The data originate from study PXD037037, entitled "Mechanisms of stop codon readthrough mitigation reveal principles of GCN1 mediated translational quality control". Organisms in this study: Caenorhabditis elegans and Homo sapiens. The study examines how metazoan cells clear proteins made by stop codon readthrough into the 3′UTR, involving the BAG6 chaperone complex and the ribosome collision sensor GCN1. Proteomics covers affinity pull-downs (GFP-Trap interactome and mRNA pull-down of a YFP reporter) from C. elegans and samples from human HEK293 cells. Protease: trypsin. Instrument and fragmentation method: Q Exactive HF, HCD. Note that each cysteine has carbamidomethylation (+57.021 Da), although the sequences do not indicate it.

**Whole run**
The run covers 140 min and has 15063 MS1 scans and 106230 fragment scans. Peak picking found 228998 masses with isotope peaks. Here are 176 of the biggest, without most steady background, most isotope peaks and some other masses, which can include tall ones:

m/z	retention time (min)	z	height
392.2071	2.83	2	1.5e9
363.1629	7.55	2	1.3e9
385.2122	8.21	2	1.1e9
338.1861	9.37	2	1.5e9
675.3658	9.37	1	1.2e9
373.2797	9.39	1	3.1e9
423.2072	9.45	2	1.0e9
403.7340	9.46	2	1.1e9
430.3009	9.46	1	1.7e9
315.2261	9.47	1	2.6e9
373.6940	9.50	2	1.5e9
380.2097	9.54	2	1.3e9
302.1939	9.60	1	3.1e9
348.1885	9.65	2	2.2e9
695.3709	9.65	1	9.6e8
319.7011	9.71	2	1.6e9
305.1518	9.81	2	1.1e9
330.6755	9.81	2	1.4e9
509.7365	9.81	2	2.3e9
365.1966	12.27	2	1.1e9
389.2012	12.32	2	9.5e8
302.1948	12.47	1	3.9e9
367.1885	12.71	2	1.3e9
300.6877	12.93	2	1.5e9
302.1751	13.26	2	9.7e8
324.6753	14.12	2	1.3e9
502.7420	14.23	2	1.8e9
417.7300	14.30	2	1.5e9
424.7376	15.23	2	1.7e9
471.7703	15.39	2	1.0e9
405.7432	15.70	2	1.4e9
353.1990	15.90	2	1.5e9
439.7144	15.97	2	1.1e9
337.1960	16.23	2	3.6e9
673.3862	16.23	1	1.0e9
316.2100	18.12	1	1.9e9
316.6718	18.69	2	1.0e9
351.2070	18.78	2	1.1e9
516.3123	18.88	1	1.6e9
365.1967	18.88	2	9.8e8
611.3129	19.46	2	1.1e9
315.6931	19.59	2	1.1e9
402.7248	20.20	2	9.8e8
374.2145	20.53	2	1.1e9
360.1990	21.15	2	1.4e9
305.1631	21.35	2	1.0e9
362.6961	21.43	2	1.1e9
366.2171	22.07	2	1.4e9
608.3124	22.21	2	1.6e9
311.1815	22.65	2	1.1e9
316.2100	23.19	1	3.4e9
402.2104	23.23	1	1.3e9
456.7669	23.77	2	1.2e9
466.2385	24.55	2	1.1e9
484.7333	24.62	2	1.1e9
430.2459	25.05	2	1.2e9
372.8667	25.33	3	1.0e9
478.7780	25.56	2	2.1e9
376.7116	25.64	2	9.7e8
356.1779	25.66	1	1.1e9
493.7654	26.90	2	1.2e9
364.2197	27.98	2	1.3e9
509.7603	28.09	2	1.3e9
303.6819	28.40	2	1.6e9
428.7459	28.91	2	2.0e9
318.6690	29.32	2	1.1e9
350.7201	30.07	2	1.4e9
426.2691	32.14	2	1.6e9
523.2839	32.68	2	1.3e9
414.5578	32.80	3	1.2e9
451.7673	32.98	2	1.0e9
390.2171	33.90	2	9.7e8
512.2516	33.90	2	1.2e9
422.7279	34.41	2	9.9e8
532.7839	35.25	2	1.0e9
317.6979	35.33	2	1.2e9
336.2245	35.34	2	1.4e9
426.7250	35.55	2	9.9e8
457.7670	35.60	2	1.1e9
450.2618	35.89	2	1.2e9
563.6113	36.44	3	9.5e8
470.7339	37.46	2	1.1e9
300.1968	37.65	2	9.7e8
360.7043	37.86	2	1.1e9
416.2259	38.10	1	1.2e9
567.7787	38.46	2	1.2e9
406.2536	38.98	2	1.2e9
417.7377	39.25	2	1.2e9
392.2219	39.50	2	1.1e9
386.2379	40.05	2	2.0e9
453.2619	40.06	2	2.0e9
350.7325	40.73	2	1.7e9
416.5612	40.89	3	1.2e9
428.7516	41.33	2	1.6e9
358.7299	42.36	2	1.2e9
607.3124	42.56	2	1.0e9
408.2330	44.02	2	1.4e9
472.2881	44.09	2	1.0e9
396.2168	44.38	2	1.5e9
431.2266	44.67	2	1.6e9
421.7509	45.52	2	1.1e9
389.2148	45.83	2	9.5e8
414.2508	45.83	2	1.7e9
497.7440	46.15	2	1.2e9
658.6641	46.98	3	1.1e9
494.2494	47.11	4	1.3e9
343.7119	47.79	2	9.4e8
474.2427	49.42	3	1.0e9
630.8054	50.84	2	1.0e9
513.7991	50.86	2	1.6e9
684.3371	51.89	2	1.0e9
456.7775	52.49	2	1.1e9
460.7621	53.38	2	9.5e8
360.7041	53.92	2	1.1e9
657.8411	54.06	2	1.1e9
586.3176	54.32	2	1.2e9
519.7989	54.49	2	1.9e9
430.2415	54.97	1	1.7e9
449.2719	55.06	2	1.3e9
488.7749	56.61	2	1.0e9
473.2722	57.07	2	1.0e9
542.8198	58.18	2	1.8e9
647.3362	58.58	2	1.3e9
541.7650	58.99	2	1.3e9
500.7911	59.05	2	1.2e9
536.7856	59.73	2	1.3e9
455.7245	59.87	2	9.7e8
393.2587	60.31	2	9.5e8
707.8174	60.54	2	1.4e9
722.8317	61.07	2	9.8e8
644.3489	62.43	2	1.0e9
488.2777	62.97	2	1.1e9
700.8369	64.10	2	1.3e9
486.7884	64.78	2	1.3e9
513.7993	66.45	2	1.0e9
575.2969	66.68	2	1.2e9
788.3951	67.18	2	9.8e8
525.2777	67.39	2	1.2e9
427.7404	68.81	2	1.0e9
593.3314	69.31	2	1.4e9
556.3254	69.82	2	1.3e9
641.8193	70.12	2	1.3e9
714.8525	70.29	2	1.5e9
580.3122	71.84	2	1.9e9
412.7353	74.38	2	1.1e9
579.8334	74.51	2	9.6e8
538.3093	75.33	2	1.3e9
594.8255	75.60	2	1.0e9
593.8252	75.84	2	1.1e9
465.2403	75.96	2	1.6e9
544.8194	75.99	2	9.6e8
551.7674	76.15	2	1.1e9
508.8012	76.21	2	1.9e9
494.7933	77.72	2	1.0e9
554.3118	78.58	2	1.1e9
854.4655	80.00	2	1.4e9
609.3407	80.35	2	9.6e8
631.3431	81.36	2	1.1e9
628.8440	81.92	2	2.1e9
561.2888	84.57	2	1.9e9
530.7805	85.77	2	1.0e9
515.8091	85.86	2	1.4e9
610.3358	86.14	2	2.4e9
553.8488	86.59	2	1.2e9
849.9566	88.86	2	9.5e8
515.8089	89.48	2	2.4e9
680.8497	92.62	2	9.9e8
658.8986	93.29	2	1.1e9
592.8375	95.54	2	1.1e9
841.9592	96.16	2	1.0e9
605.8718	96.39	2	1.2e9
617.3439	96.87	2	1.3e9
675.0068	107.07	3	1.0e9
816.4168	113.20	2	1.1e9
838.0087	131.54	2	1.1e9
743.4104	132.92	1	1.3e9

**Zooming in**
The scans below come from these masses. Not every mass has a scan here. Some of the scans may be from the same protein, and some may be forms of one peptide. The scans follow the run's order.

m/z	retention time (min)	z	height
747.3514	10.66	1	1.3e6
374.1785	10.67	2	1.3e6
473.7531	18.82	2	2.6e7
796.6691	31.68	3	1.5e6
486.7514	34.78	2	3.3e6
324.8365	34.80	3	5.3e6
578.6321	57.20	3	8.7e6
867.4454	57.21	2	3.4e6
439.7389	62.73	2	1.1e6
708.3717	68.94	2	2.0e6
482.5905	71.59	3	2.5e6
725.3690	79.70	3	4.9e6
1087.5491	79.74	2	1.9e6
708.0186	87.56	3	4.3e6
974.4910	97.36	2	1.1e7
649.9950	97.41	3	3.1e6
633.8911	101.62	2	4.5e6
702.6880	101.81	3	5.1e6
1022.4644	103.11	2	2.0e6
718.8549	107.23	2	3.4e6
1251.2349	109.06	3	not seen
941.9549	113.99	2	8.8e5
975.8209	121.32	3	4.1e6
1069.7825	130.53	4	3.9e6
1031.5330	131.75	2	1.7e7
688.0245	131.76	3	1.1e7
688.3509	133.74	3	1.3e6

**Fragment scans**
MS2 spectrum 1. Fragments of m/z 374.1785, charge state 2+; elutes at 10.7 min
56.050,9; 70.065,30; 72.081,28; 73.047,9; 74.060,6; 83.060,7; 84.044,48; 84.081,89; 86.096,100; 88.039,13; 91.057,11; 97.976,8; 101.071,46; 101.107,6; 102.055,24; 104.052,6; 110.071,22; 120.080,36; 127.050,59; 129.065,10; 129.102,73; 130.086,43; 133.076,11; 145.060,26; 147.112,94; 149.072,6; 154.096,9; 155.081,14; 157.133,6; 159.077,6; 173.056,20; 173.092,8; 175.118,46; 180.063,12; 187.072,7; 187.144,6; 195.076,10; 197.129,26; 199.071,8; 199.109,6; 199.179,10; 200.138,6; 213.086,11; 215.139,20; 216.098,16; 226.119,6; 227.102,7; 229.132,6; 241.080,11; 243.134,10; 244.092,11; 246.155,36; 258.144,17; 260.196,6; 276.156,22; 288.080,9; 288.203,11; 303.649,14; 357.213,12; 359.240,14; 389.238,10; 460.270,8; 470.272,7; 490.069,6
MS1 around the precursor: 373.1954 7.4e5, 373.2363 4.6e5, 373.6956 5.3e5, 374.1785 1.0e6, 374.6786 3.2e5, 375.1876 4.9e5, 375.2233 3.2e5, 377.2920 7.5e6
Annotation: 84.04 [immonium E-H2O] | 84.08 [immonium K-NH3] | 86.10 [immonium L/I] | 88.04 [immonium D] | 101.11 [immonium K] | 102.06 [immonium E] | 129.10 [y1-H2O] | 130.09 [y1-NH3] | 145.06 [a2] | 147.11 [y1] | 173.06 [b2] | 258.14 [y2-H2O] | 276.16 [y2] | 288.08 [b3] | 389.24 [y3] | 460.27 [y4]
ID: GDDALEK [0.95]
From: Phosphoserine aminotransferase (PSAT1, Q9Y617, Homo sapiens)

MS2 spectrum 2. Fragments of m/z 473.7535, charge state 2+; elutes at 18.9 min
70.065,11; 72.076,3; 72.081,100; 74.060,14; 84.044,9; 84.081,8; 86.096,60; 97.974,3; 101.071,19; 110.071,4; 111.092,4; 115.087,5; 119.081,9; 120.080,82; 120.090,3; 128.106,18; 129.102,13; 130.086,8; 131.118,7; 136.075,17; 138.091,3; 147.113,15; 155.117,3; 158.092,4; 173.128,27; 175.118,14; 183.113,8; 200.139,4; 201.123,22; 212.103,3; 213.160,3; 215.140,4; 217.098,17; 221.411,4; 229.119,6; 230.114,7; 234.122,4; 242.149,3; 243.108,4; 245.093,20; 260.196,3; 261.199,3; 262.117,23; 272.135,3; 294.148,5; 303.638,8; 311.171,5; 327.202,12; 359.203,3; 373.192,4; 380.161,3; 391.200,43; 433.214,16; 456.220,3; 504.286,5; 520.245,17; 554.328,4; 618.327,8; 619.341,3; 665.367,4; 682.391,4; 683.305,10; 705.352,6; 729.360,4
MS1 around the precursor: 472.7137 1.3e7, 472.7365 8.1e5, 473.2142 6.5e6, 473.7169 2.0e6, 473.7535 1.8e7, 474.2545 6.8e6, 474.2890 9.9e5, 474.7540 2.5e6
Annotation: 70.07 [immonium P] | 72.08 [immonium V] | 74.06 [immonium T] | 84.04 [immonium Q-NH3] | 84.08 [immonium K-NH3] | 86.10 [immonium L/I] | 101.07 [immonium Q] | 129.10 [y1-H2O] | 130.09 [y1-NH3] | 147.11 [y1] | 173.13 [a2] | 183.11 [b2-H2O] | 201.12 [b2] | 212.10 [internal-TQ-H2O] | 230.11 [internal-TQ] | 243.11 [internal-QN] | 245.09 [internal-PM[Oxidation]] | 294.15 [y2] | 311.17 [b3-H2O] | 327.20 [y3-CH4SO] | 373.19 [y3-H2O] | 391.20 [y3] | 504.29 [y4] | 554.33 [y5-CH4SO] | 618.33 [y5] | 682.39 [y6-CH4SO] | 729.36 [y6-NH3]
ID: VTQNLPM[Oxidation]K [0.99]
From: Heterogeneous nuclear ribonucleoprotein U-like protein 2 (HNRNPUL2, Q1KMD3, Homo sapiens)

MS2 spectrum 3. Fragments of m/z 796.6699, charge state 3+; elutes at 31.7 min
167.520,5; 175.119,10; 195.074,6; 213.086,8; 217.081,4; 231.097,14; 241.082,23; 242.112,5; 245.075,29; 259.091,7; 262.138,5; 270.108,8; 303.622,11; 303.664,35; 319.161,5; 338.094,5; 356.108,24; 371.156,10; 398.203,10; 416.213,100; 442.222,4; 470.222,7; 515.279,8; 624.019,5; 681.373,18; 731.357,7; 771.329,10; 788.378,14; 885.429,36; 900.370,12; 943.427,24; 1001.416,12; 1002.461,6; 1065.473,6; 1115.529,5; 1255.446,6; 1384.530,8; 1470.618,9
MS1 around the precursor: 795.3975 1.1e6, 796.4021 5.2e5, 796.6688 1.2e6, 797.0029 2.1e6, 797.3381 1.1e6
Annotation: 217.08 [internal-SE] | 231.10 [a2] | 241.08 [b2-H2O] | 242.11 [internal-PGS] | 245.08 [internal-ED] | 259.09 [b2] | 262.14 [y2] | 270.11 [internal-PGD] | 319.16 [y3] | 356.11 [b3-H2O] | 371.16 [internal-PGSE] | 398.20 [y4-H2O] | 416.21 [y4] | 470.22 [internal-PGSEV] | 515.28 [y5] | 731.36 [y7] | 788.38 [y8] | 885.43 [y9] | 943.43 [y18(2+)] | 1065.47 [y20(2+)] | 1115.53 [y11] | 1384.53 [b12-H2O]
ID: EEDEPEERSGDETPGSEVPGDK [0.90]
From: Heterogeneous nuclear ribonucleoprotein U-like protein 2 (HNRNPUL2, Q1KMD3, Homo sapiens)

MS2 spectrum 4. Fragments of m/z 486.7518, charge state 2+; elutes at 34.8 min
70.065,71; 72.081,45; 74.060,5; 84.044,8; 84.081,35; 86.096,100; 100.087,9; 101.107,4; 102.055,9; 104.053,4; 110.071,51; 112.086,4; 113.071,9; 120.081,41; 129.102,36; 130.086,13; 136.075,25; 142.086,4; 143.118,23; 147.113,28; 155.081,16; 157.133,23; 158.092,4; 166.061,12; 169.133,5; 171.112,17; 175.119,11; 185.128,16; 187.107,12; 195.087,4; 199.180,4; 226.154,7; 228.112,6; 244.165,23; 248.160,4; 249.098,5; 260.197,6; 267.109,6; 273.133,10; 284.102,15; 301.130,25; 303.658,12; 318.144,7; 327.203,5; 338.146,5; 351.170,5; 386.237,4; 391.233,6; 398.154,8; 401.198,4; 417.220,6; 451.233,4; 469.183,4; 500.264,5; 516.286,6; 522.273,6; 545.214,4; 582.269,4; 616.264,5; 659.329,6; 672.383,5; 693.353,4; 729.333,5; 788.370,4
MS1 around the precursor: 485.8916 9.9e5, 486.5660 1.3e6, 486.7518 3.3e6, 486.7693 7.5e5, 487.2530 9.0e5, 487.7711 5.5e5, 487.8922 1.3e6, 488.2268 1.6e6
Annotation: 70.07 [immonium P] | 84.04 [immonium E-H2O] | 84.08 [immonium K-NH3] | 86.10 [immonium L/I] | 101.11 [immonium K] | 102.06 [immonium E] | 104.05 [immonium M] | 110.07 [immonium H] | 120.08 [immonium F] | 129.10 [y1-H2O] | 130.09 [y1-NH3] | 147.11 [y1] | 157.13 [a2] | 185.13 [b2] | 226.15 [y2-H2O] | 244.17 [y2] | 249.10 [internal-EH-H2O] | 267.11 [internal-EH] | 338.15 [internal-AEH] | 391.23 [y3] | 451.23 [b4] | 469.18 [internal-AEHM] | 522.27 [y4] | 545.21 [internal-EHMF] | 582.27 [b5] | 659.33 [y5] | 729.33 [b6] | 788.37 [y6]
ID: LAEHMFPK [0.99]
From: Armadillo repeat-containing X-linked protein 3 (ARMCX3, Q9UH62, Homo sapiens)

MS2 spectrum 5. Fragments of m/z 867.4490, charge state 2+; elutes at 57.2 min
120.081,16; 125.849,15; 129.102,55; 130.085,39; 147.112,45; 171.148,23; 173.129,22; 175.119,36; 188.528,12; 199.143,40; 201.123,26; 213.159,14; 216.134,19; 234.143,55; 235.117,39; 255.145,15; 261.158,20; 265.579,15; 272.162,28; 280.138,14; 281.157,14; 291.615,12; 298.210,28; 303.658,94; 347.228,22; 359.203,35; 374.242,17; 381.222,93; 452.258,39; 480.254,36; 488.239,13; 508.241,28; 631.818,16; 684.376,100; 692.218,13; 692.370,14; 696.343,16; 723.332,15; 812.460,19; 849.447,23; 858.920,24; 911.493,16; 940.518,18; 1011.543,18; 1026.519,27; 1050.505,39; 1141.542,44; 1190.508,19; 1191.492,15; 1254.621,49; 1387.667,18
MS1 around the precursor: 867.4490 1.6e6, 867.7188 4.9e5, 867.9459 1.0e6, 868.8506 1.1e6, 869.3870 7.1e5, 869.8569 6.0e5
Annotation: 129.10 [y1-H2O] | 130.09 [y1-NH3] | 147.11 [y1] | 216.13 [y2-H2O] | 234.14 [y2] | 347.23 [y3] | 631.82 [y11(2+)] | 723.33 [y6] | 812.46 [b7] | 858.92 [precursor-NH3(2+)] | 940.52 [b8] | 1011.54 [b9] | 1387.67 [b12]
ID: SRDLLVQQASQ[Deamidated]CLSK [0.85]; SRDLLVQQASQCLSK with an M+1 precursor [0.10]
The 1 Da shift has two readings: isotope or deamidation.
From: Heterogeneous nuclear ribonucleoprotein U-like protein 2 (HNRNPUL2, Q1KMD3, Homo sapiens)

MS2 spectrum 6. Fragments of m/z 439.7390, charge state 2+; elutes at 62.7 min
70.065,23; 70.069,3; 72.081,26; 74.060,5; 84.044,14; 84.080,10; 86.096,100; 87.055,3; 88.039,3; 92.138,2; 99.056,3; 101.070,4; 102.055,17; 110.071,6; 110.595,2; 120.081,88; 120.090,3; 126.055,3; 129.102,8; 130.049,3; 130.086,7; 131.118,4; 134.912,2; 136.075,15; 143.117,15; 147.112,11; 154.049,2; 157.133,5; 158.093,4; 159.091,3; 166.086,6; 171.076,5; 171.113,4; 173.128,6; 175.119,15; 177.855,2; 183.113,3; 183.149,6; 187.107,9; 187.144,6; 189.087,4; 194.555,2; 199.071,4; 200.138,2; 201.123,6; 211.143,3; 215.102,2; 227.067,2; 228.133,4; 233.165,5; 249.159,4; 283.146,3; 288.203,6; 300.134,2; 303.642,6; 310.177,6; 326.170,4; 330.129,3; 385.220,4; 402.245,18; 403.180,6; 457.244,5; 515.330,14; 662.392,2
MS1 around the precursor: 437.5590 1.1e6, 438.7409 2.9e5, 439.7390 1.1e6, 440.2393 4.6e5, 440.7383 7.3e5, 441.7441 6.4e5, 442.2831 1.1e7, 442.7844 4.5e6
Annotation: 84.04 [immonium E-H2O] | 86.10 [immonium L/I] | 87.06 [immonium N] | 102.06 [a1] | 120.08 [immonium F] | 158.09 [y1-NH3] | 175.12 [y1] | 189.09 [a2] | 199.07 [b2-H2O] | 200.14 [internal-LN-CO] | 228.13 [internal-LN] | 288.20 [y2] | 385.22 [y3-NH3] | 402.25 [y3] | 515.33 [y4] | 662.39 [y5]
ID: ESFLNLR [0.98]
From: FGFR1 oncogene partner 2 (FGFR1OP2, Q9NVK5, Homo sapiens)

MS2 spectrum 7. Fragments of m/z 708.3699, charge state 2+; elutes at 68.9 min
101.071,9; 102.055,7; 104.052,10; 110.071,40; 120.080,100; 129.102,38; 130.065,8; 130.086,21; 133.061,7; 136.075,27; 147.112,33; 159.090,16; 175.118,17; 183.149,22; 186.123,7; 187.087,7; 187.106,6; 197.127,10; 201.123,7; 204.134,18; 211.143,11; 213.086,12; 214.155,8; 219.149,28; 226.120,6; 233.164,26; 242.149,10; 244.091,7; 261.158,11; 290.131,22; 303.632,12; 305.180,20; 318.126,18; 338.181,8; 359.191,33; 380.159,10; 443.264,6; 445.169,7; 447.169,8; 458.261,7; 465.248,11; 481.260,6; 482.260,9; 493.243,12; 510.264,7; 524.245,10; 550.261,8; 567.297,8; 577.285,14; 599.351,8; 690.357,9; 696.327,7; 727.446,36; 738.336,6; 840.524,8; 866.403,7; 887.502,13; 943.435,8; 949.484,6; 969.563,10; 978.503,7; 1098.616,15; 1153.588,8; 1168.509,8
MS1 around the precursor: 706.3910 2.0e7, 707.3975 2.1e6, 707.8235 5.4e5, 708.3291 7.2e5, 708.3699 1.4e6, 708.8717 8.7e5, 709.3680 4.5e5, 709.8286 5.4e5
Annotation: 102.06 [immonium E] | 104.05 [immonium M] | 129.10 [y1-H2O] | 130.09 [y1-NH3] | 147.11 [y1] | 159.09 [immonium W] | 290.13 [a2] | 318.13 [b2] | 445.17 [internal-WEE] | 447.17 [b3] | 727.45 [y6] | 840.52 [y7] | 969.56 [y8] | 1098.62 [y9]
ID: MWEELPEVVRK [0.99]
From: D-beta-hydroxybutyrate dehydrogenase, mitochondrial (BDH1, Q02338, Homo sapiens)

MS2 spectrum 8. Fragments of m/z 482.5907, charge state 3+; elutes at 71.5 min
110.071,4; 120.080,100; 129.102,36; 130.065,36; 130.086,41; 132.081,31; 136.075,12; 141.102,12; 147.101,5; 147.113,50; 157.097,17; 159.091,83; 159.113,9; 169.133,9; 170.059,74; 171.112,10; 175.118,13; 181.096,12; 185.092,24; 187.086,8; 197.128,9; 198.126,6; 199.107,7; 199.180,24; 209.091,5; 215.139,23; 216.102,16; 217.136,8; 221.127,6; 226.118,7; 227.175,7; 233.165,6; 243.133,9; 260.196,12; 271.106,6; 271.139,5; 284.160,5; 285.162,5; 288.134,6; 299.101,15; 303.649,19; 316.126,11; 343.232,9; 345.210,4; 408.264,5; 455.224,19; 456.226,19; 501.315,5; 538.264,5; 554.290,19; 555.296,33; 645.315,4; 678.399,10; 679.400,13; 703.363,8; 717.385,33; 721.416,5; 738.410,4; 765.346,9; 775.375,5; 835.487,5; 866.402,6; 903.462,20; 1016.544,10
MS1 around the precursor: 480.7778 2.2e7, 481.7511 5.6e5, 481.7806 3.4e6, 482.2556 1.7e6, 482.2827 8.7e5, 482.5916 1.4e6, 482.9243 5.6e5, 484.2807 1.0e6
Annotation: 129.10 [y1-H2O] | 130.09 [y1-NH3] | 147.11 [y1] | 159.09 [immonium W] | 288.13 [a2] | 316.13 [b2] | 345.21 [y3] | 501.32 [y4] | 717.39 [y6] | 903.46 [y7] | 1016.54 [y8]
ID: WEILWSERPTK with an M+1 precursor [0.99]
From: F-box/LRR-repeat protein 4 (FBXL4, Q9UKA2, Homo sapiens)

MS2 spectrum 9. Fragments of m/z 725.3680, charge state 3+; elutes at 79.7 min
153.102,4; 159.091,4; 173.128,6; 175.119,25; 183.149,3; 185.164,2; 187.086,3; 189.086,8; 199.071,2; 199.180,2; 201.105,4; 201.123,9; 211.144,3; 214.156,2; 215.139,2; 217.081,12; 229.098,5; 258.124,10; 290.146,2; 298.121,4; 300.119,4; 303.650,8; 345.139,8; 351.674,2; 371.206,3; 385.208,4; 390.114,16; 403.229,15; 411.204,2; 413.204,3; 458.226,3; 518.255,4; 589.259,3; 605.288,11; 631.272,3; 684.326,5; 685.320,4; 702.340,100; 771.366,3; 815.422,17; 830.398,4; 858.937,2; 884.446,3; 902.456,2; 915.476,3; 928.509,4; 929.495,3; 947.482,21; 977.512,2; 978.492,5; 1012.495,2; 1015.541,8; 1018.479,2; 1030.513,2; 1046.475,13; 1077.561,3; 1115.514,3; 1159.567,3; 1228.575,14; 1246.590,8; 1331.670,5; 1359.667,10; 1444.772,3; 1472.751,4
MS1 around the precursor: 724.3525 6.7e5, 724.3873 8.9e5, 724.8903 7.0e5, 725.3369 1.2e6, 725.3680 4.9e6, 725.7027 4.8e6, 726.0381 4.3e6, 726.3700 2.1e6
Annotation: 173.13 [internal-IS-CO] | 175.12 [y1] | 183.15 [internal-LP-CO] | 189.09 [a2] | 199.07 [b2-H2O] | 201.12 [internal-IS] | 211.14 [internal-LP] | 215.14 [internal-LT] | 217.08 [b2] | 290.15 [y2] | 300.12 [internal-PSD] | 345.14 [b3] | 351.67 [y6(2+)] | 403.23 [y3] | 413.20 [internal-LPSD] | 458.23 [b4] | 518.26 [y4] | 605.29 [y5] | 684.33 [y6-H2O] | 685.32 [y6-NH3] | 702.34 [y6] | 815.42 [y7] | 830.40 [b7] | 858.94 [y15(2+)] | 915.48 [y16(2+)] | 928.51 [y8] | 1015.54 [y9] | 1018.48 [a9] | 1046.48 [b9] | 1159.57 [b10] | 1228.58 [b11-H2O] | 1246.59 [b11] | 1331.67 [a12] | 1359.67 [b12] | 1472.75 [b13]
ID: SEQLTDRSEISLLPSDIDR [0.99]
From: Glycerol-3-phosphate dehydrogenase, mitochondrial (GPD2, P43304, Homo sapiens)

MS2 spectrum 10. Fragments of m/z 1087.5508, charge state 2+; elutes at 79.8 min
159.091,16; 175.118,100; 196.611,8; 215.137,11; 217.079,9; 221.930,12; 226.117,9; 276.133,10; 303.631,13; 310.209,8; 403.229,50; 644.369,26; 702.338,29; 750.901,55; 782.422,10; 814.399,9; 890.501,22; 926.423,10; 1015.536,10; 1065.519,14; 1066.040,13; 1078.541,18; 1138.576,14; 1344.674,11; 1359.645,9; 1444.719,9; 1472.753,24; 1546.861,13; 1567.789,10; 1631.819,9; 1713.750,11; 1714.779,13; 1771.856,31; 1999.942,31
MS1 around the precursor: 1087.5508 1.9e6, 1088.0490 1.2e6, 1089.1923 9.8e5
The same neutral mass as scan 9, at another charge and at about the same time. Recurring here: scan 9's b2, b12, b13, y1, y3, y6 and y9.
Annotation: 175.12 [y1] | 215.14 [internal-LT] | 217.08 [b2] | 403.23 [y3] | 702.34 [y6] | 750.90 [y13(2+)] | 1015.54 [y9] | 1078.54 [precursor-H2O(2+)] | 1344.67 [y12] | 1359.65 [b12] | 1472.75 [b13] | 1771.86 [b16] | 1999.94 [b18]
ID: SEQLTDRSEISLLPSDIDR [0.90]
From: Glycerol-3-phosphate dehydrogenase, mitochondrial (GPD2, P43304, Homo sapiens)

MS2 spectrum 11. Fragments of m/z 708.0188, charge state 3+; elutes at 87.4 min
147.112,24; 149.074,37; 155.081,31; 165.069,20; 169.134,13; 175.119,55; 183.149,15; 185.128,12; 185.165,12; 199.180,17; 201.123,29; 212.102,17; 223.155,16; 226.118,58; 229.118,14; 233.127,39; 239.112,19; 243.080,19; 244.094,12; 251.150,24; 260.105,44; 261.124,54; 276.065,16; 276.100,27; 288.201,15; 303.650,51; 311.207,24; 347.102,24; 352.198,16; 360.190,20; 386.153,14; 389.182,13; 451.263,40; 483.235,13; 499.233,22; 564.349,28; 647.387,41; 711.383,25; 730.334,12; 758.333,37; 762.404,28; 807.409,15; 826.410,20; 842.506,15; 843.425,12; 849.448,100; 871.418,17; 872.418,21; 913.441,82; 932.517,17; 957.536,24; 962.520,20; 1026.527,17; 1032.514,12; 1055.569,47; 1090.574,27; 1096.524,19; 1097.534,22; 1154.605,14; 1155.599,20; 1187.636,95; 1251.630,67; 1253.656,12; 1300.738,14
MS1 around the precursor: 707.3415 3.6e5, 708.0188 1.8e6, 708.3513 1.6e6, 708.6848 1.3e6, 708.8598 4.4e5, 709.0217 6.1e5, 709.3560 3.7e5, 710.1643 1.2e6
Annotation: 175.12 [y1] | 226.12 [internal-PGA] | 243.08 [b2-NH3] | 260.11 [b2] | 288.20 [y2] | 352.20 [internal-THL] | 389.18 [internal-QIM[Oxidation]] | 451.26 [y3] | 499.23 [internal-IM[Oxidation]TH] | 564.35 [y4] | 647.39 [y5-CH4SO] | 711.38 [y5] | 730.33 [a6] | 758.33 [b6] | 826.41 [y6] | 849.45 [y7-CH4SO] | 871.42 [b7] | 913.44 [y7] | 1026.53 [y8] | 1096.52 [b10] | 1097.53 [b10 13C] | 1187.64 [y11-CH4SO] | 1251.63 [y11]
ID: MQIM[Oxidation]THLPGAISDM[Oxidation]IYIR [0.85]; M[Oxidation]QIMTHLPGAISDM[Oxidation]IYIR [0.10]
The peaks do not settle the modification site.
From: D-beta-hydroxybutyrate dehydrogenase, mitochondrial (BDH1, Q02338, Homo sapiens)

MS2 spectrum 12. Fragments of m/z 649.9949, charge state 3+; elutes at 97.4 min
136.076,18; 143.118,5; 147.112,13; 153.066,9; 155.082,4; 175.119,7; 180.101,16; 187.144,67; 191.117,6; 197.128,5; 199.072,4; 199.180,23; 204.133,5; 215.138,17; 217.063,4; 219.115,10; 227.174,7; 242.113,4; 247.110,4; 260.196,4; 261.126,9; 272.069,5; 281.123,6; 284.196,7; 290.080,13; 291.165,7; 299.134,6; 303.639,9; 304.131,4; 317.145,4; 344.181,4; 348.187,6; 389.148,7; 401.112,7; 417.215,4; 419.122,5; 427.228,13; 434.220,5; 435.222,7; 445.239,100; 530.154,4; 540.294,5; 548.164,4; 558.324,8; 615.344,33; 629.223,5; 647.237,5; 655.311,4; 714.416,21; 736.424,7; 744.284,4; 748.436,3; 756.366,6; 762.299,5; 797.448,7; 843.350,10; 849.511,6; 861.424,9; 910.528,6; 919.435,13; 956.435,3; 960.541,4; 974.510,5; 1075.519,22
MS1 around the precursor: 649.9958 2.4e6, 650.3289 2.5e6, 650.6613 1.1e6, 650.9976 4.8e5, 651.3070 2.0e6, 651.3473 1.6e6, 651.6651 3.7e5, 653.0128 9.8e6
Annotation: 147.11 [y1] | 155.08 [internal-PG] | 187.14 [a2] | 197.13 [b2-H2O] | 199.18 [internal-IL-CO] | 204.13 [y2] | 215.14 [b2] | 219.12 [internal-M[Oxidation]V-CO] | 227.17 [internal-IL] | 242.11 [internal-PGS] | 247.11 [internal-M[Oxidation]V] | 261.13 [internal-LM[Oxidation]] | 272.07 [internal-EC-H2O] | 290.08 [internal-EC] | 291.17 [y3] | 299.13 [internal-PGSG] | 304.13 [internal-M[Oxidation]VG] | 344.18 [b3] | 348.19 [y4] | 389.15 [internal-CEV] | 401.11 [internal-EEC-H2O] | 417.22 [internal-LM[Oxidation]VG] | 419.12 [internal-EEC] | 427.23 [y5-H2O] | 445.24 [y5] | 548.16 [internal-EECE] | 558.32 [y6] | 615.34 [y7] | 714.42 [y8] | 744.28 [b6-H2O] | 762.30 [b6] | 797.45 [y9-CH4SO] | 843.35 [b7-H2O] | 910.53 [y10-CH4SO] | 956.44 [b8-H2O]
ID: TIEECEVILM[Oxidation]VGLPGSGK [0.99]
From: Heterogeneous nuclear ribonucleoprotein U-like protein 2 (HNRNPUL2, Q1KMD3, Homo sapiens)

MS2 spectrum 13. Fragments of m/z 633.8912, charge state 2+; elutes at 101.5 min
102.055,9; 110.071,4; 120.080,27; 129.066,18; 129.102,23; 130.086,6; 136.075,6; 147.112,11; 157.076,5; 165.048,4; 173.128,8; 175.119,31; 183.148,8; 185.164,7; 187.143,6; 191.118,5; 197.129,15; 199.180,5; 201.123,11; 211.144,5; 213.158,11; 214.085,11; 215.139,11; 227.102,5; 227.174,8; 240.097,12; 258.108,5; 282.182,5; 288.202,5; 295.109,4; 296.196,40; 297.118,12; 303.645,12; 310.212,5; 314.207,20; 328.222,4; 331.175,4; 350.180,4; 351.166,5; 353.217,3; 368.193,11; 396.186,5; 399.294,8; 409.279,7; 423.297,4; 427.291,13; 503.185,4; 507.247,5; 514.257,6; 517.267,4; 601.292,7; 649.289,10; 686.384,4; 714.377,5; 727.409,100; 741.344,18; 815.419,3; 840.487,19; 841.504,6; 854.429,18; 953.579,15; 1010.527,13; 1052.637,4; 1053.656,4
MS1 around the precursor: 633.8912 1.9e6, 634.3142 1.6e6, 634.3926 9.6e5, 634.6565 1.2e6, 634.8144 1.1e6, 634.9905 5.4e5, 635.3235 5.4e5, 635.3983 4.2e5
Annotation: 102.06 [immonium E] | 173.13 [internal-TV-CO] | 175.12 [y1] | 183.15 [internal-LP-CO] | 185.16 [internal-VL-CO] | 187.14 [a2] | 197.13 [b2-H2O] | 199.18 [internal-LL-CO] | 201.12 [internal-TV] | 211.14 [internal-LP] | 213.16 [internal-VL] | 215.14 [b2] | 227.17 [internal-LL] | 282.18 [internal-PLA] | 296.20 [b3-H2O] | 314.21 [b3] | 353.22 [internal-PLAA] | 399.29 [a4] | 409.28 [b4-H2O] | 423.30 [internal-VLLP] | 427.29 [b4] | 517.27 [y5] | 727.41 [y7] | 840.49 [y8] | 953.58 [y9] | 1052.64 [y10]
ID: LTVLLPLAAAER [0.99]
From: Chondroitin sulfate synthase 2 (CHPF, Q8IZ52, Homo sapiens)

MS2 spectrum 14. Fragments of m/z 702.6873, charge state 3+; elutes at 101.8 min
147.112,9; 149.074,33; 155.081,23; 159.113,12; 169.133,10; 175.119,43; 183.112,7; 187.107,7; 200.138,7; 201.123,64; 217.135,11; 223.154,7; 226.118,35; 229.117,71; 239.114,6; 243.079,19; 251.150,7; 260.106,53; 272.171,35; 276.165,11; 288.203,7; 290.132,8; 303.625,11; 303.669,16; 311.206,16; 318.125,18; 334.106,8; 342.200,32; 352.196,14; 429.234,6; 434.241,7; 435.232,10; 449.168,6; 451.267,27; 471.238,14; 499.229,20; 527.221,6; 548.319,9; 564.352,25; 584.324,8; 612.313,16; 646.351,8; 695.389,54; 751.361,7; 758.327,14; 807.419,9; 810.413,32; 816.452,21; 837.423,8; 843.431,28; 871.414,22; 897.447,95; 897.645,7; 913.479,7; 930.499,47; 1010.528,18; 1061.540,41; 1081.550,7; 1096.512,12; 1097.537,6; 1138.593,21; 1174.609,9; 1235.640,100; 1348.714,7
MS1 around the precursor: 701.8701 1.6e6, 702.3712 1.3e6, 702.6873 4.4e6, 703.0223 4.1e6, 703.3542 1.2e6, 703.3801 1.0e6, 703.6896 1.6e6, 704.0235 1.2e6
Compared with scan 11, the neutral mass is about 15.99 Da lighter. The peaks in common include that scan's b2, b6, b7, b10, y1, y2, y3 and y4. Moved by the same mass: scan 11's y5 to 695.39, y6 to 810.41, y7 to 897.45, y8 to 1010.53, y11 to 1235.64.
Annotation: 155.08 [internal-PG] | 175.12 [y1] | 183.11 [internal-IS-H2O] | 201.12 [internal-IS] | 223.15 [internal-HL-CO] | 226.12 [internal-PGA] | 239.11 [internal-TH] | 243.08 [b2-NH3] | 251.15 [internal-HL] | 260.11 [b2] | 288.20 [y2] | 334.11 [internal-SDM] | 352.20 [internal-THL] | 434.24 [y3-NH3] | 451.27 [y3] | 499.23 [internal-IM[Oxidation]TH] | 564.35 [y4] | 695.39 [y5] | 758.33 [b6] | 807.42 [b7-CH4SO] | 810.41 [y6] | 871.41 [b7] | 897.45 [y7] | 1010.53 [y8] | 1081.55 [y9] | 1096.51 [b10] | 1138.59 [y10] | 1235.64 [y11] | 1348.71 [y12]
ID: MQIM[Oxidation]THLPGAISDMIYIR [0.99]
From: D-beta-hydroxybutyrate dehydrogenase, mitochondrial (BDH1, Q02338, Homo sapiens)
Probably co-isolated: DLLMNLGQEITR/2 at m/z 701.87, with 229.12 [b2] | 276.17 [y2] | 342.20 [b3] | 646.35 [y5] | 816.45 [y7] | 930.50 [y8] | 1061.54 [y9]

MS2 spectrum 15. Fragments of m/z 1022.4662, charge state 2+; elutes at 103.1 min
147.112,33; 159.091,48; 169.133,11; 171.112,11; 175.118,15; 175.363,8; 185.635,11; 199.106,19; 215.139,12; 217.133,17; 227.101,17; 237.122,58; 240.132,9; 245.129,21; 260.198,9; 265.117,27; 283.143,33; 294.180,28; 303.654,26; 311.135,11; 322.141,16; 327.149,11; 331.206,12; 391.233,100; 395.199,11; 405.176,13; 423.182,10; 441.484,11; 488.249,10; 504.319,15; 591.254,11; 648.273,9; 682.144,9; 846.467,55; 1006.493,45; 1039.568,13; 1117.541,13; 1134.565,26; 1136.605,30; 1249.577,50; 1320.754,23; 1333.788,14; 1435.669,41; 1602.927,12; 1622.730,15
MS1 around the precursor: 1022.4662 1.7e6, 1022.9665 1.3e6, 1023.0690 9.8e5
Annotation: 147.11 [y1] | 159.09 [immonium W] | 217.13 [internal-PF-CO] | 237.12 [a2] | 245.13 [internal-PF] | 265.12 [b2] | 294.18 [y2] | 322.14 [b3] | 391.23 [y3] | 405.18 [b4-H2O] | 423.18 [b4] | 504.32 [y4] | 591.25 [b5-H2O] | 846.47 [y8] | 1006.49 [y9] | 1117.54 [y10-NH3] | 1134.57 [y10] | 1249.58 [y11] | 1435.67 [y12]
ID: TYGTWWDQCPSASLPFK [0.99]
From: F-box/LRR-repeat protein 4 (FBXL4, Q9UKA2, Homo sapiens)

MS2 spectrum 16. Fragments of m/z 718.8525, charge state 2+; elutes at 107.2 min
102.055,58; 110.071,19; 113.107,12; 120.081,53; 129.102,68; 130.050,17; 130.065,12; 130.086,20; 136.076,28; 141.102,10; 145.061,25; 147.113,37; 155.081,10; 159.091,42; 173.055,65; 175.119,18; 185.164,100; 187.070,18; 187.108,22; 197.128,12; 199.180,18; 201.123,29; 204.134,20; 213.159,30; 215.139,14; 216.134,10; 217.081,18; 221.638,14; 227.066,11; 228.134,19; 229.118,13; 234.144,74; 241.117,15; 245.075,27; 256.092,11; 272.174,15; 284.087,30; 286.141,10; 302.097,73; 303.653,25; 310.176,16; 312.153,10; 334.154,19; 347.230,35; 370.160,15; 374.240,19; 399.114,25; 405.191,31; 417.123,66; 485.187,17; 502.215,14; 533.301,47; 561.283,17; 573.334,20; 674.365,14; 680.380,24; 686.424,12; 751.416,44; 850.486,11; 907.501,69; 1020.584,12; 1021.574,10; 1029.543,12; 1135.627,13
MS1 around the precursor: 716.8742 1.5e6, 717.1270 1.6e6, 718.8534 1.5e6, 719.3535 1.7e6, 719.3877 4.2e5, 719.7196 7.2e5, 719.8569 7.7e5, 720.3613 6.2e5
Annotation: 102.06 [immonium E] | 120.08 [immonium F] | 129.10 [y1-H2O] | 130.09 [y1-NH3] | 145.06 [a2] | 147.11 [y1] | 159.09 [immonium W] | 173.06 [b2] | 187.07 [internal-GE] | 201.12 [internal-IS] | 216.13 [y2-H2O] | 217.08 [internal-ED-CO] | 227.07 [internal-ED-H2O] | 228.13 [internal-GVA] | 229.12 [internal-DL] | 234.14 [y2] | 245.08 [internal-ED] | 284.09 [b3-H2O] | 286.14 [internal-DLG] | 302.10 [b3] | 334.15 [internal-FW] | 347.23 [y3] | 399.11 [b4-H2O] | 405.19 [internal-AFW] | 417.12 [b4] | 533.30 [y4] | 680.38 [y5] | 751.42 [y6] | 850.49 [y7] | 907.50 [y8] | 1020.58 [y9] | 1135.63 [y10]
ID: N[Deamidated]GEDLGVAFWISK [0.98]
From: Heterogeneous nuclear ribonucleoprotein U-like protein 2 (HNRNPUL2, Q1KMD3, Homo sapiens)

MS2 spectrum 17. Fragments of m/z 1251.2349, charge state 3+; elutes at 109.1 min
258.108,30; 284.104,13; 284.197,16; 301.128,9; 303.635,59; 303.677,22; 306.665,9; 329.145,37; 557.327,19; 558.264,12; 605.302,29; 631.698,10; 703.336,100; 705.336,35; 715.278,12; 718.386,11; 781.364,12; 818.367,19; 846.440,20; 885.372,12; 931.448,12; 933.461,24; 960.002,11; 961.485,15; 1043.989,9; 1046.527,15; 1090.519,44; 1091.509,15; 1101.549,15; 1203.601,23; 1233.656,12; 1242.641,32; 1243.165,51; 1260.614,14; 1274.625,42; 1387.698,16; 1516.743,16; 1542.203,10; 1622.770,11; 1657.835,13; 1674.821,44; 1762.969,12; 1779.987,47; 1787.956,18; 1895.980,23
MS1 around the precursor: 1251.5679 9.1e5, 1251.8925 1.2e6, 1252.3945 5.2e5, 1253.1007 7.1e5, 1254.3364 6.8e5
Annotation: 258.11 [b3] | 284.20 [internal-GLL] | 329.15 [b4] | 703.34 [y7] | 781.36 [y15(2+)] | 818.37 [y8] | 931.45 [y9] | 1101.55 [y11] | 1622.77 [b16]
ID: DAAAICQ[Deamidated]PSAGVHIVMPGYYSPESM[Oxidation]GLLDPATSDGR with an M+1 precursor [0.55]; DAAAICQPSAGVHIVMPGYYSPESM[Oxidation]GLLDPATSDGR with an M+2 precursor [0.05]
The 1 Da shift has two readings: isotope or deamidation.
From: Glycerol-3-phosphate dehydrogenase, mitochondrial (GPD2, P43304, Homo sapiens), if the peptide is right

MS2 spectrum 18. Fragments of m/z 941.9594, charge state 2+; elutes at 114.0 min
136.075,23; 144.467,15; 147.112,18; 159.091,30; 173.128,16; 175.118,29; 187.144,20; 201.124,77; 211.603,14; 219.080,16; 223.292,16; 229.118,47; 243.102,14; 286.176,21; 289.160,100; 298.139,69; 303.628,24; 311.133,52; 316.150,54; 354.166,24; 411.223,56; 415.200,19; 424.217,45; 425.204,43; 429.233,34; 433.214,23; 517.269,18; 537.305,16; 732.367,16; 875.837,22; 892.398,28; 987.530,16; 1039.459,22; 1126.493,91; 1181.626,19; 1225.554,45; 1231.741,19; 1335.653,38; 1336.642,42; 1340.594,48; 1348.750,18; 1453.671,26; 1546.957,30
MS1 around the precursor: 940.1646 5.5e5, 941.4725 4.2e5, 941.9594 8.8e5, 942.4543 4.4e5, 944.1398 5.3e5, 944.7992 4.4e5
Annotation: 175.12 [y1] | 201.12 [a2] | 229.12 [b2] | 289.16 [y2] | 298.14 [b3-H2O] | 316.15 [b3] | 411.22 [b4-H2O] | 429.23 [b4] | 517.27 [y4] | 732.37 [y6] | 892.40 [y7] | 1039.46 [y8] | 1126.49 [y9] | 1225.55 [y10] | 1340.59 [y11] | 1453.67 [y12]
ID: DLSLLDVSFCSQIDNR with an M+1 precursor [0.99]
From: F-box/LRR-repeat protein 4 (FBXL4, Q9UKA2, Homo sapiens)

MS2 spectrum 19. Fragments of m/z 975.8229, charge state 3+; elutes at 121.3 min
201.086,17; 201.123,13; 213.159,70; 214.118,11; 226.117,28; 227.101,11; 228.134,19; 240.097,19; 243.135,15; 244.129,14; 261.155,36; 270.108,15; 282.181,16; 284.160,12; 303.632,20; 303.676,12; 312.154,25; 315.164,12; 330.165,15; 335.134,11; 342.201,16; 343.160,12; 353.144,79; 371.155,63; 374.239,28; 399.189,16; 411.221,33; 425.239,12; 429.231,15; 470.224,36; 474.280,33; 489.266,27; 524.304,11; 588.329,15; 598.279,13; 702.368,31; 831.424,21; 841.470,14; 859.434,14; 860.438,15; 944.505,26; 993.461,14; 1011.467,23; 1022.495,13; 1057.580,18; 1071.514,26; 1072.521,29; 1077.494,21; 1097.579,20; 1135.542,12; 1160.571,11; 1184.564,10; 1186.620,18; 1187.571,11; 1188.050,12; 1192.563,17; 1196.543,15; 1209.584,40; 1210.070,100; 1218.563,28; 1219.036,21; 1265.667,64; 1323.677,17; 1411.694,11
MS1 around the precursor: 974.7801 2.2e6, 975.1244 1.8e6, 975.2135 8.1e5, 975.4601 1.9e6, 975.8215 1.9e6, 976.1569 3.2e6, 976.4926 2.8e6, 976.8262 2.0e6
Annotation: 213.16 [b2] | 244.13 [y2-NH3] | 261.16 [y2] | 312.15 [internal-LES-H2O] | 315.16 [internal-SIN] | 330.17 [internal-LES] | 342.20 [b3] | 343.16 [internal-NEV] | 374.24 [y3] | 411.22 [b4-H2O] | 429.23 [b4] | 489.27 [y4] | 524.30 [b5-H2O] | 588.33 [y5] | 831.42 [y7] | 944.51 [y8] | 1057.58 [y9] | 1077.49 [y18-NH3(2+)] | 1135.54 [y19(2+)] | 1160.57 [b20-H2O(2+)] | 1186.62 [y10] | 1192.56 [y20(2+)] | 1210.07 [b21-H2O(2+)] | 1323.68 [y11]
ID: VLESINVQM[Oxidation]DENTLHEILNEVDLNK [0.99]
From: Glycerol-3-phosphate dehydrogenase, mitochondrial (GPD2, P43304, Homo sapiens)

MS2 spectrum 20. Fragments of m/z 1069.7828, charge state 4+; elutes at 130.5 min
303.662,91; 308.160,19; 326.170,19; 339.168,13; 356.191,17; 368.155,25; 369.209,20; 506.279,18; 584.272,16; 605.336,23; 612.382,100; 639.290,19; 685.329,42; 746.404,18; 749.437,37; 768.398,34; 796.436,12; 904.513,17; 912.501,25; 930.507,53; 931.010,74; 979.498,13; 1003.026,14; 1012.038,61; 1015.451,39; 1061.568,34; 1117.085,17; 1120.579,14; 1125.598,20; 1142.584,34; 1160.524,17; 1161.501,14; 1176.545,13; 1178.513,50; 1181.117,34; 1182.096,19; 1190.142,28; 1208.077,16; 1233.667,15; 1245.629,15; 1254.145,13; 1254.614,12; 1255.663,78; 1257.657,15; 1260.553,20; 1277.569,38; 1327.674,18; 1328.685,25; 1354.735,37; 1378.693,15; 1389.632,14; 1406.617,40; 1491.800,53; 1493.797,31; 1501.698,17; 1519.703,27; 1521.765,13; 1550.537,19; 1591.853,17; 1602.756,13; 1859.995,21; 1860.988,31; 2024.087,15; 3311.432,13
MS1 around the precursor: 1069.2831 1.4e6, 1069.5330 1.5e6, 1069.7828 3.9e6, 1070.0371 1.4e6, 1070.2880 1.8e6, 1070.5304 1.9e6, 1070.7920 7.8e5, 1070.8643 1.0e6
Annotation: 356.19 [internal-QQV] | 369.21 [internal-PTAV] | 605.34 [internal-PTAVHV] | 612.38 [y6] | 685.33 [b6] | 746.40 [y13(2+)] | 749.44 [y7] | 912.50 [y8] | 930.51 [y17(2+)] | 931.01 [y17(2+) 13C] | 1003.03 [y18-H2O(2+)] | 1012.04 [y18(2+)] | 1015.45 [b9] | 1061.57 [y19(2+)] | 1117.09 [y20-NH3(2+)] | 1125.60 [y20(2+)] | 1142.58 [y10] | 1178.51 [b10] | 1181.12 [y21-NH3(2+)] | 1245.63 [y22-NH3(2+)] | 1254.15 [y22(2+)] | 1255.66 [y11] | 1260.55 [b11-NH3] | 1277.57 [b11] | 1327.67 [y23(2+)] | 1354.74 [y12] | 1406.62 [b12] | 1491.80 [y13] | 1501.70 [b13-H2O] | 1519.70 [b13] | 1602.76 [b14-H2O] | 1860.00 [y17] | 1860.99 [y17 13C]
ID: TPPNFQSQDYVELTFEQQVYPTAVHVLETYHPGAVIR with an M+2 precursor [0.98]
From: F-box/LRR-repeat protein 4 (FBXL4, Q9UKA2, Homo sapiens)

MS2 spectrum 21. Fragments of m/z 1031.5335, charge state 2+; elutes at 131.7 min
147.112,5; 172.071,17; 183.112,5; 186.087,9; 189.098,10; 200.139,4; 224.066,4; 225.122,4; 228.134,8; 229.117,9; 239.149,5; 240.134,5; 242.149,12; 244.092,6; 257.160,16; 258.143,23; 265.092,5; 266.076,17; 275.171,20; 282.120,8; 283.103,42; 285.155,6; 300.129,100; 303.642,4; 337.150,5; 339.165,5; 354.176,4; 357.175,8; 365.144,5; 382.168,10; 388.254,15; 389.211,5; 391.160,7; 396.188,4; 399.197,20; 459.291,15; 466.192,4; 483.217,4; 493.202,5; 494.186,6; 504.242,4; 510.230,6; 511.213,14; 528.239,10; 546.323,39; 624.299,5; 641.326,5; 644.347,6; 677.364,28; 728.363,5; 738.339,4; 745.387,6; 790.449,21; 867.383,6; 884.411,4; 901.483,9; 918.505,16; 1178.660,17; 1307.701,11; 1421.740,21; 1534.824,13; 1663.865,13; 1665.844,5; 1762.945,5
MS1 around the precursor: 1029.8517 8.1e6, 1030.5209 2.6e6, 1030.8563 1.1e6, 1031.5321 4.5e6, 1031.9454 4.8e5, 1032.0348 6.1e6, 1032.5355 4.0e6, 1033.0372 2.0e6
Annotation: 147.11 [y1] | 172.07 [b2] | 186.09 [internal-GQ] | 200.14 [internal-QV-CO] | 228.13 [internal-QV] | 229.12 [internal-VE] | 242.15 [internal-LQ] | 244.09 [internal-NE] | 257.16 [y2-H2O] | 258.14 [y2-NH3] | 275.17 [y2] | 282.12 [b3-H2O] | 283.10 [b3-NH3] | 285.16 [internal-GQV] | 300.13 [b3] | 339.17 [internal-QVE-H2O] | 357.18 [internal-QVE] | 382.17 [b4-NH3] | 388.25 [y3] | 391.16 [internal-NEF] | 399.20 [b4] | 459.29 [y4] | 504.24 [internal-LNEF] | 510.23 [b5-H2O] | 511.21 [b5-NH3] | 528.24 [b5] | 546.32 [y5] | 624.30 [b6-NH3] | 641.33 [b6] | 677.36 [y6] | 738.34 [b7-NH3] | 790.45 [y7] | 867.38 [b8-NH3] | 884.41 [b8] | 901.48 [y8-NH3] | 918.51 [y8] | 1178.66 [y10] | 1307.70 [y11] | 1421.74 [y12] | 1534.82 [y13] | 1663.87 [y14] | 1762.95 [y15]
ID: NGQVELNEFLQLMSAIQK [0.99]
From: Glycerol-3-phosphate dehydrogenase, mitochondrial (GPD2, P43304, Homo sapiens)

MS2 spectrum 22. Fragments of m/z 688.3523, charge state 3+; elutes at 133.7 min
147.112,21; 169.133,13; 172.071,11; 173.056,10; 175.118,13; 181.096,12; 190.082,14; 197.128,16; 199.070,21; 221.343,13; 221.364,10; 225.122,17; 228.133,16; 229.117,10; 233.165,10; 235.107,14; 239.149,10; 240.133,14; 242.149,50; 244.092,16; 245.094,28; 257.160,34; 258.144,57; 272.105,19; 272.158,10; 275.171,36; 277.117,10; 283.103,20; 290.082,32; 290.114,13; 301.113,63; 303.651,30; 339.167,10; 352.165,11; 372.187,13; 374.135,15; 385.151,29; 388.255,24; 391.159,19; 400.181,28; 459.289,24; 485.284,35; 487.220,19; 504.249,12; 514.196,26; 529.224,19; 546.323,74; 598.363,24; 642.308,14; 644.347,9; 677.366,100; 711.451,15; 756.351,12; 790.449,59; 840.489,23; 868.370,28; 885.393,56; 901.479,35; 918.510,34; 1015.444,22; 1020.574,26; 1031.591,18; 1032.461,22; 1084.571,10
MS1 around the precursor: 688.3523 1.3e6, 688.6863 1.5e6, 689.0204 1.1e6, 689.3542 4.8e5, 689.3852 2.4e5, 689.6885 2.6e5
Against scan 21, the neutral mass is about 0.98 Da heavier. Shared peaks include scan 21's y1, y2, y3, y4, y5, y6, y7 and y8. Shifted by that mass: that scan's b2 to 173.06, b3 to 301.11, b4 to 400.18, b5 to 529.22, b6 to 642.31.
Annotation: 147.11 [y1] | 173.06 [b2] | 228.13 [internal-QV] | 229.12 [internal-VE] | 242.15 [internal-LQ] | 244.09 [internal-NE] | 257.16 [y2-H2O] | 258.14 [y2-NH3] | 272.11 [internal-MSA-H2O] | 272.16 [internal-SAI] | 275.17 [y2] | 277.12 [internal-EF] | 283.10 [b3-H2O] | 290.11 [internal-MSA] | 301.11 [b3] | 372.19 [a4] | 388.26 [y3] | 391.16 [internal-NEF] | 400.18 [b4] | 459.29 [y4] | 529.22 [b5] | 546.32 [y5] | 642.31 [b6] | 677.37 [y6] | 756.35 [b7] | 790.45 [y7] | 868.37 [b8-NH3] | 885.39 [b8] | 901.48 [y8-NH3] | 918.51 [y8] | 1015.44 [b9-NH3] | 1031.59 [y9] | 1032.46 [b9]
ID: N[Deamidated]GQVELNEFLQLMSAIQK [0.95]
From: Glycerol-3-phosphate dehydrogenase, mitochondrial (GPD2, P43304, Homo sapiens)

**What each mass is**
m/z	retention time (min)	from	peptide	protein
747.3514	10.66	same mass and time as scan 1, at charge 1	GDDALEK	PSAT1
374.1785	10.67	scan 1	GDDALEK	PSAT1
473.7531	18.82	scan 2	VTQNLPM[Oxidation]K	HNRNPUL2
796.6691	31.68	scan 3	EEDEPEERSGDETPGSEVPGDK	HNRNPUL2
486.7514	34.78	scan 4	LAEHMFPK	ARMCX3
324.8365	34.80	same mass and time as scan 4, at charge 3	LAEHMFPK	ARMCX3
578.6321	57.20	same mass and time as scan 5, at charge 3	SRDLLVQQASQ[Deamidated]CLSK	HNRNPUL2
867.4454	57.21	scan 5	SRDLLVQQASQ[Deamidated]CLSK	HNRNPUL2
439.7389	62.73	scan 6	ESFLNLR	FGFR1OP2
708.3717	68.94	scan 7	MWEELPEVVRK	BDH1
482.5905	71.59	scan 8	WEILWSERPTK with an M+1 precursor	FBXL4
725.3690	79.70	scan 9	SEQLTDRSEISLLPSDIDR	GPD2
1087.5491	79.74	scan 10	SEQLTDRSEISLLPSDIDR	GPD2
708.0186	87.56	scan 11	MQIM[Oxidation]THLPGAISDM[Oxidation]IYIR (site uncertain)	BDH1
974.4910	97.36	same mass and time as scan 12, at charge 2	TIEECEVILM[Oxidation]VGLPGSGK	HNRNPUL2
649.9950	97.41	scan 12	TIEECEVILM[Oxidation]VGLPGSGK	HNRNPUL2
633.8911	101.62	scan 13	LTVLLPLAAAER	CHPF
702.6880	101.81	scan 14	MQIM[Oxidation]THLPGAISDMIYIR	BDH1
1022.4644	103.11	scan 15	TYGTWWDQCPSASLPFK	FBXL4
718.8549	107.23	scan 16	N[Deamidated]GEDLGVAFWISK	HNRNPUL2
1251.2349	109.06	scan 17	DAAAICQ[Deamidated]PSAGVHIVMPGYYSPESM[Oxidation]GLLDPATSDGR with an M+1 precursor (uncertain)	GPD2, if the peptide is right
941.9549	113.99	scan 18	DLSLLDVSFCSQIDNR with an M+1 precursor	FBXL4
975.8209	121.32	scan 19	VLESINVQM[Oxidation]DENTLHEILNEVDLNK	GPD2
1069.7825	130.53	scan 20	TPPNFQSQDYVELTFEQQVYPTAVHVLETYHPGAVIR with an M+2 precursor	FBXL4
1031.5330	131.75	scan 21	NGQVELNEFLQLMSAIQK	GPD2
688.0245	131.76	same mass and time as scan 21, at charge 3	NGQVELNEFLQLMSAIQK	GPD2
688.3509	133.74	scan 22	N[Deamidated]GQVELNEFLQLMSAIQK	GPD2

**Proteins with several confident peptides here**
- Scans 2, 3, 5, 12 and 16: 5 peptides of Heterogeneous nuclear ribonucleoprotein U-like protein 2 (HNRNPUL2, Q1KMD3, Homo sapiens). These scans cover residues 153-174, 298-305, 379-391, 448-465 and 507-521 of its 747 residues.
- Scans 7, 11 and 14: 2 peptides of D-beta-hydroxybutyrate dehydrogenase, mitochondrial (BDH1, Q02338, Homo sapiens). These scans cover residues 260-270 and 326-343 of its 343 residues.
- Scans 8, 15, 18 and 20: 4 peptides of F-box/LRR-repeat protein 4 (FBXL4, Q9UKA2, Homo sapiens). These scans cover residues 99-115, 117-153, 172-182 and 586-601 of its 621 residues.
- Scans 9, 10, 19, 21 and 22: 3 peptides of Glycerol-3-phosphate dehydrogenase, mitochondrial (GPD2, P43304, Homo sapiens). These scans cover residues 609-627 and 651-693 of its 727 residues. Scan 17 may belong here too.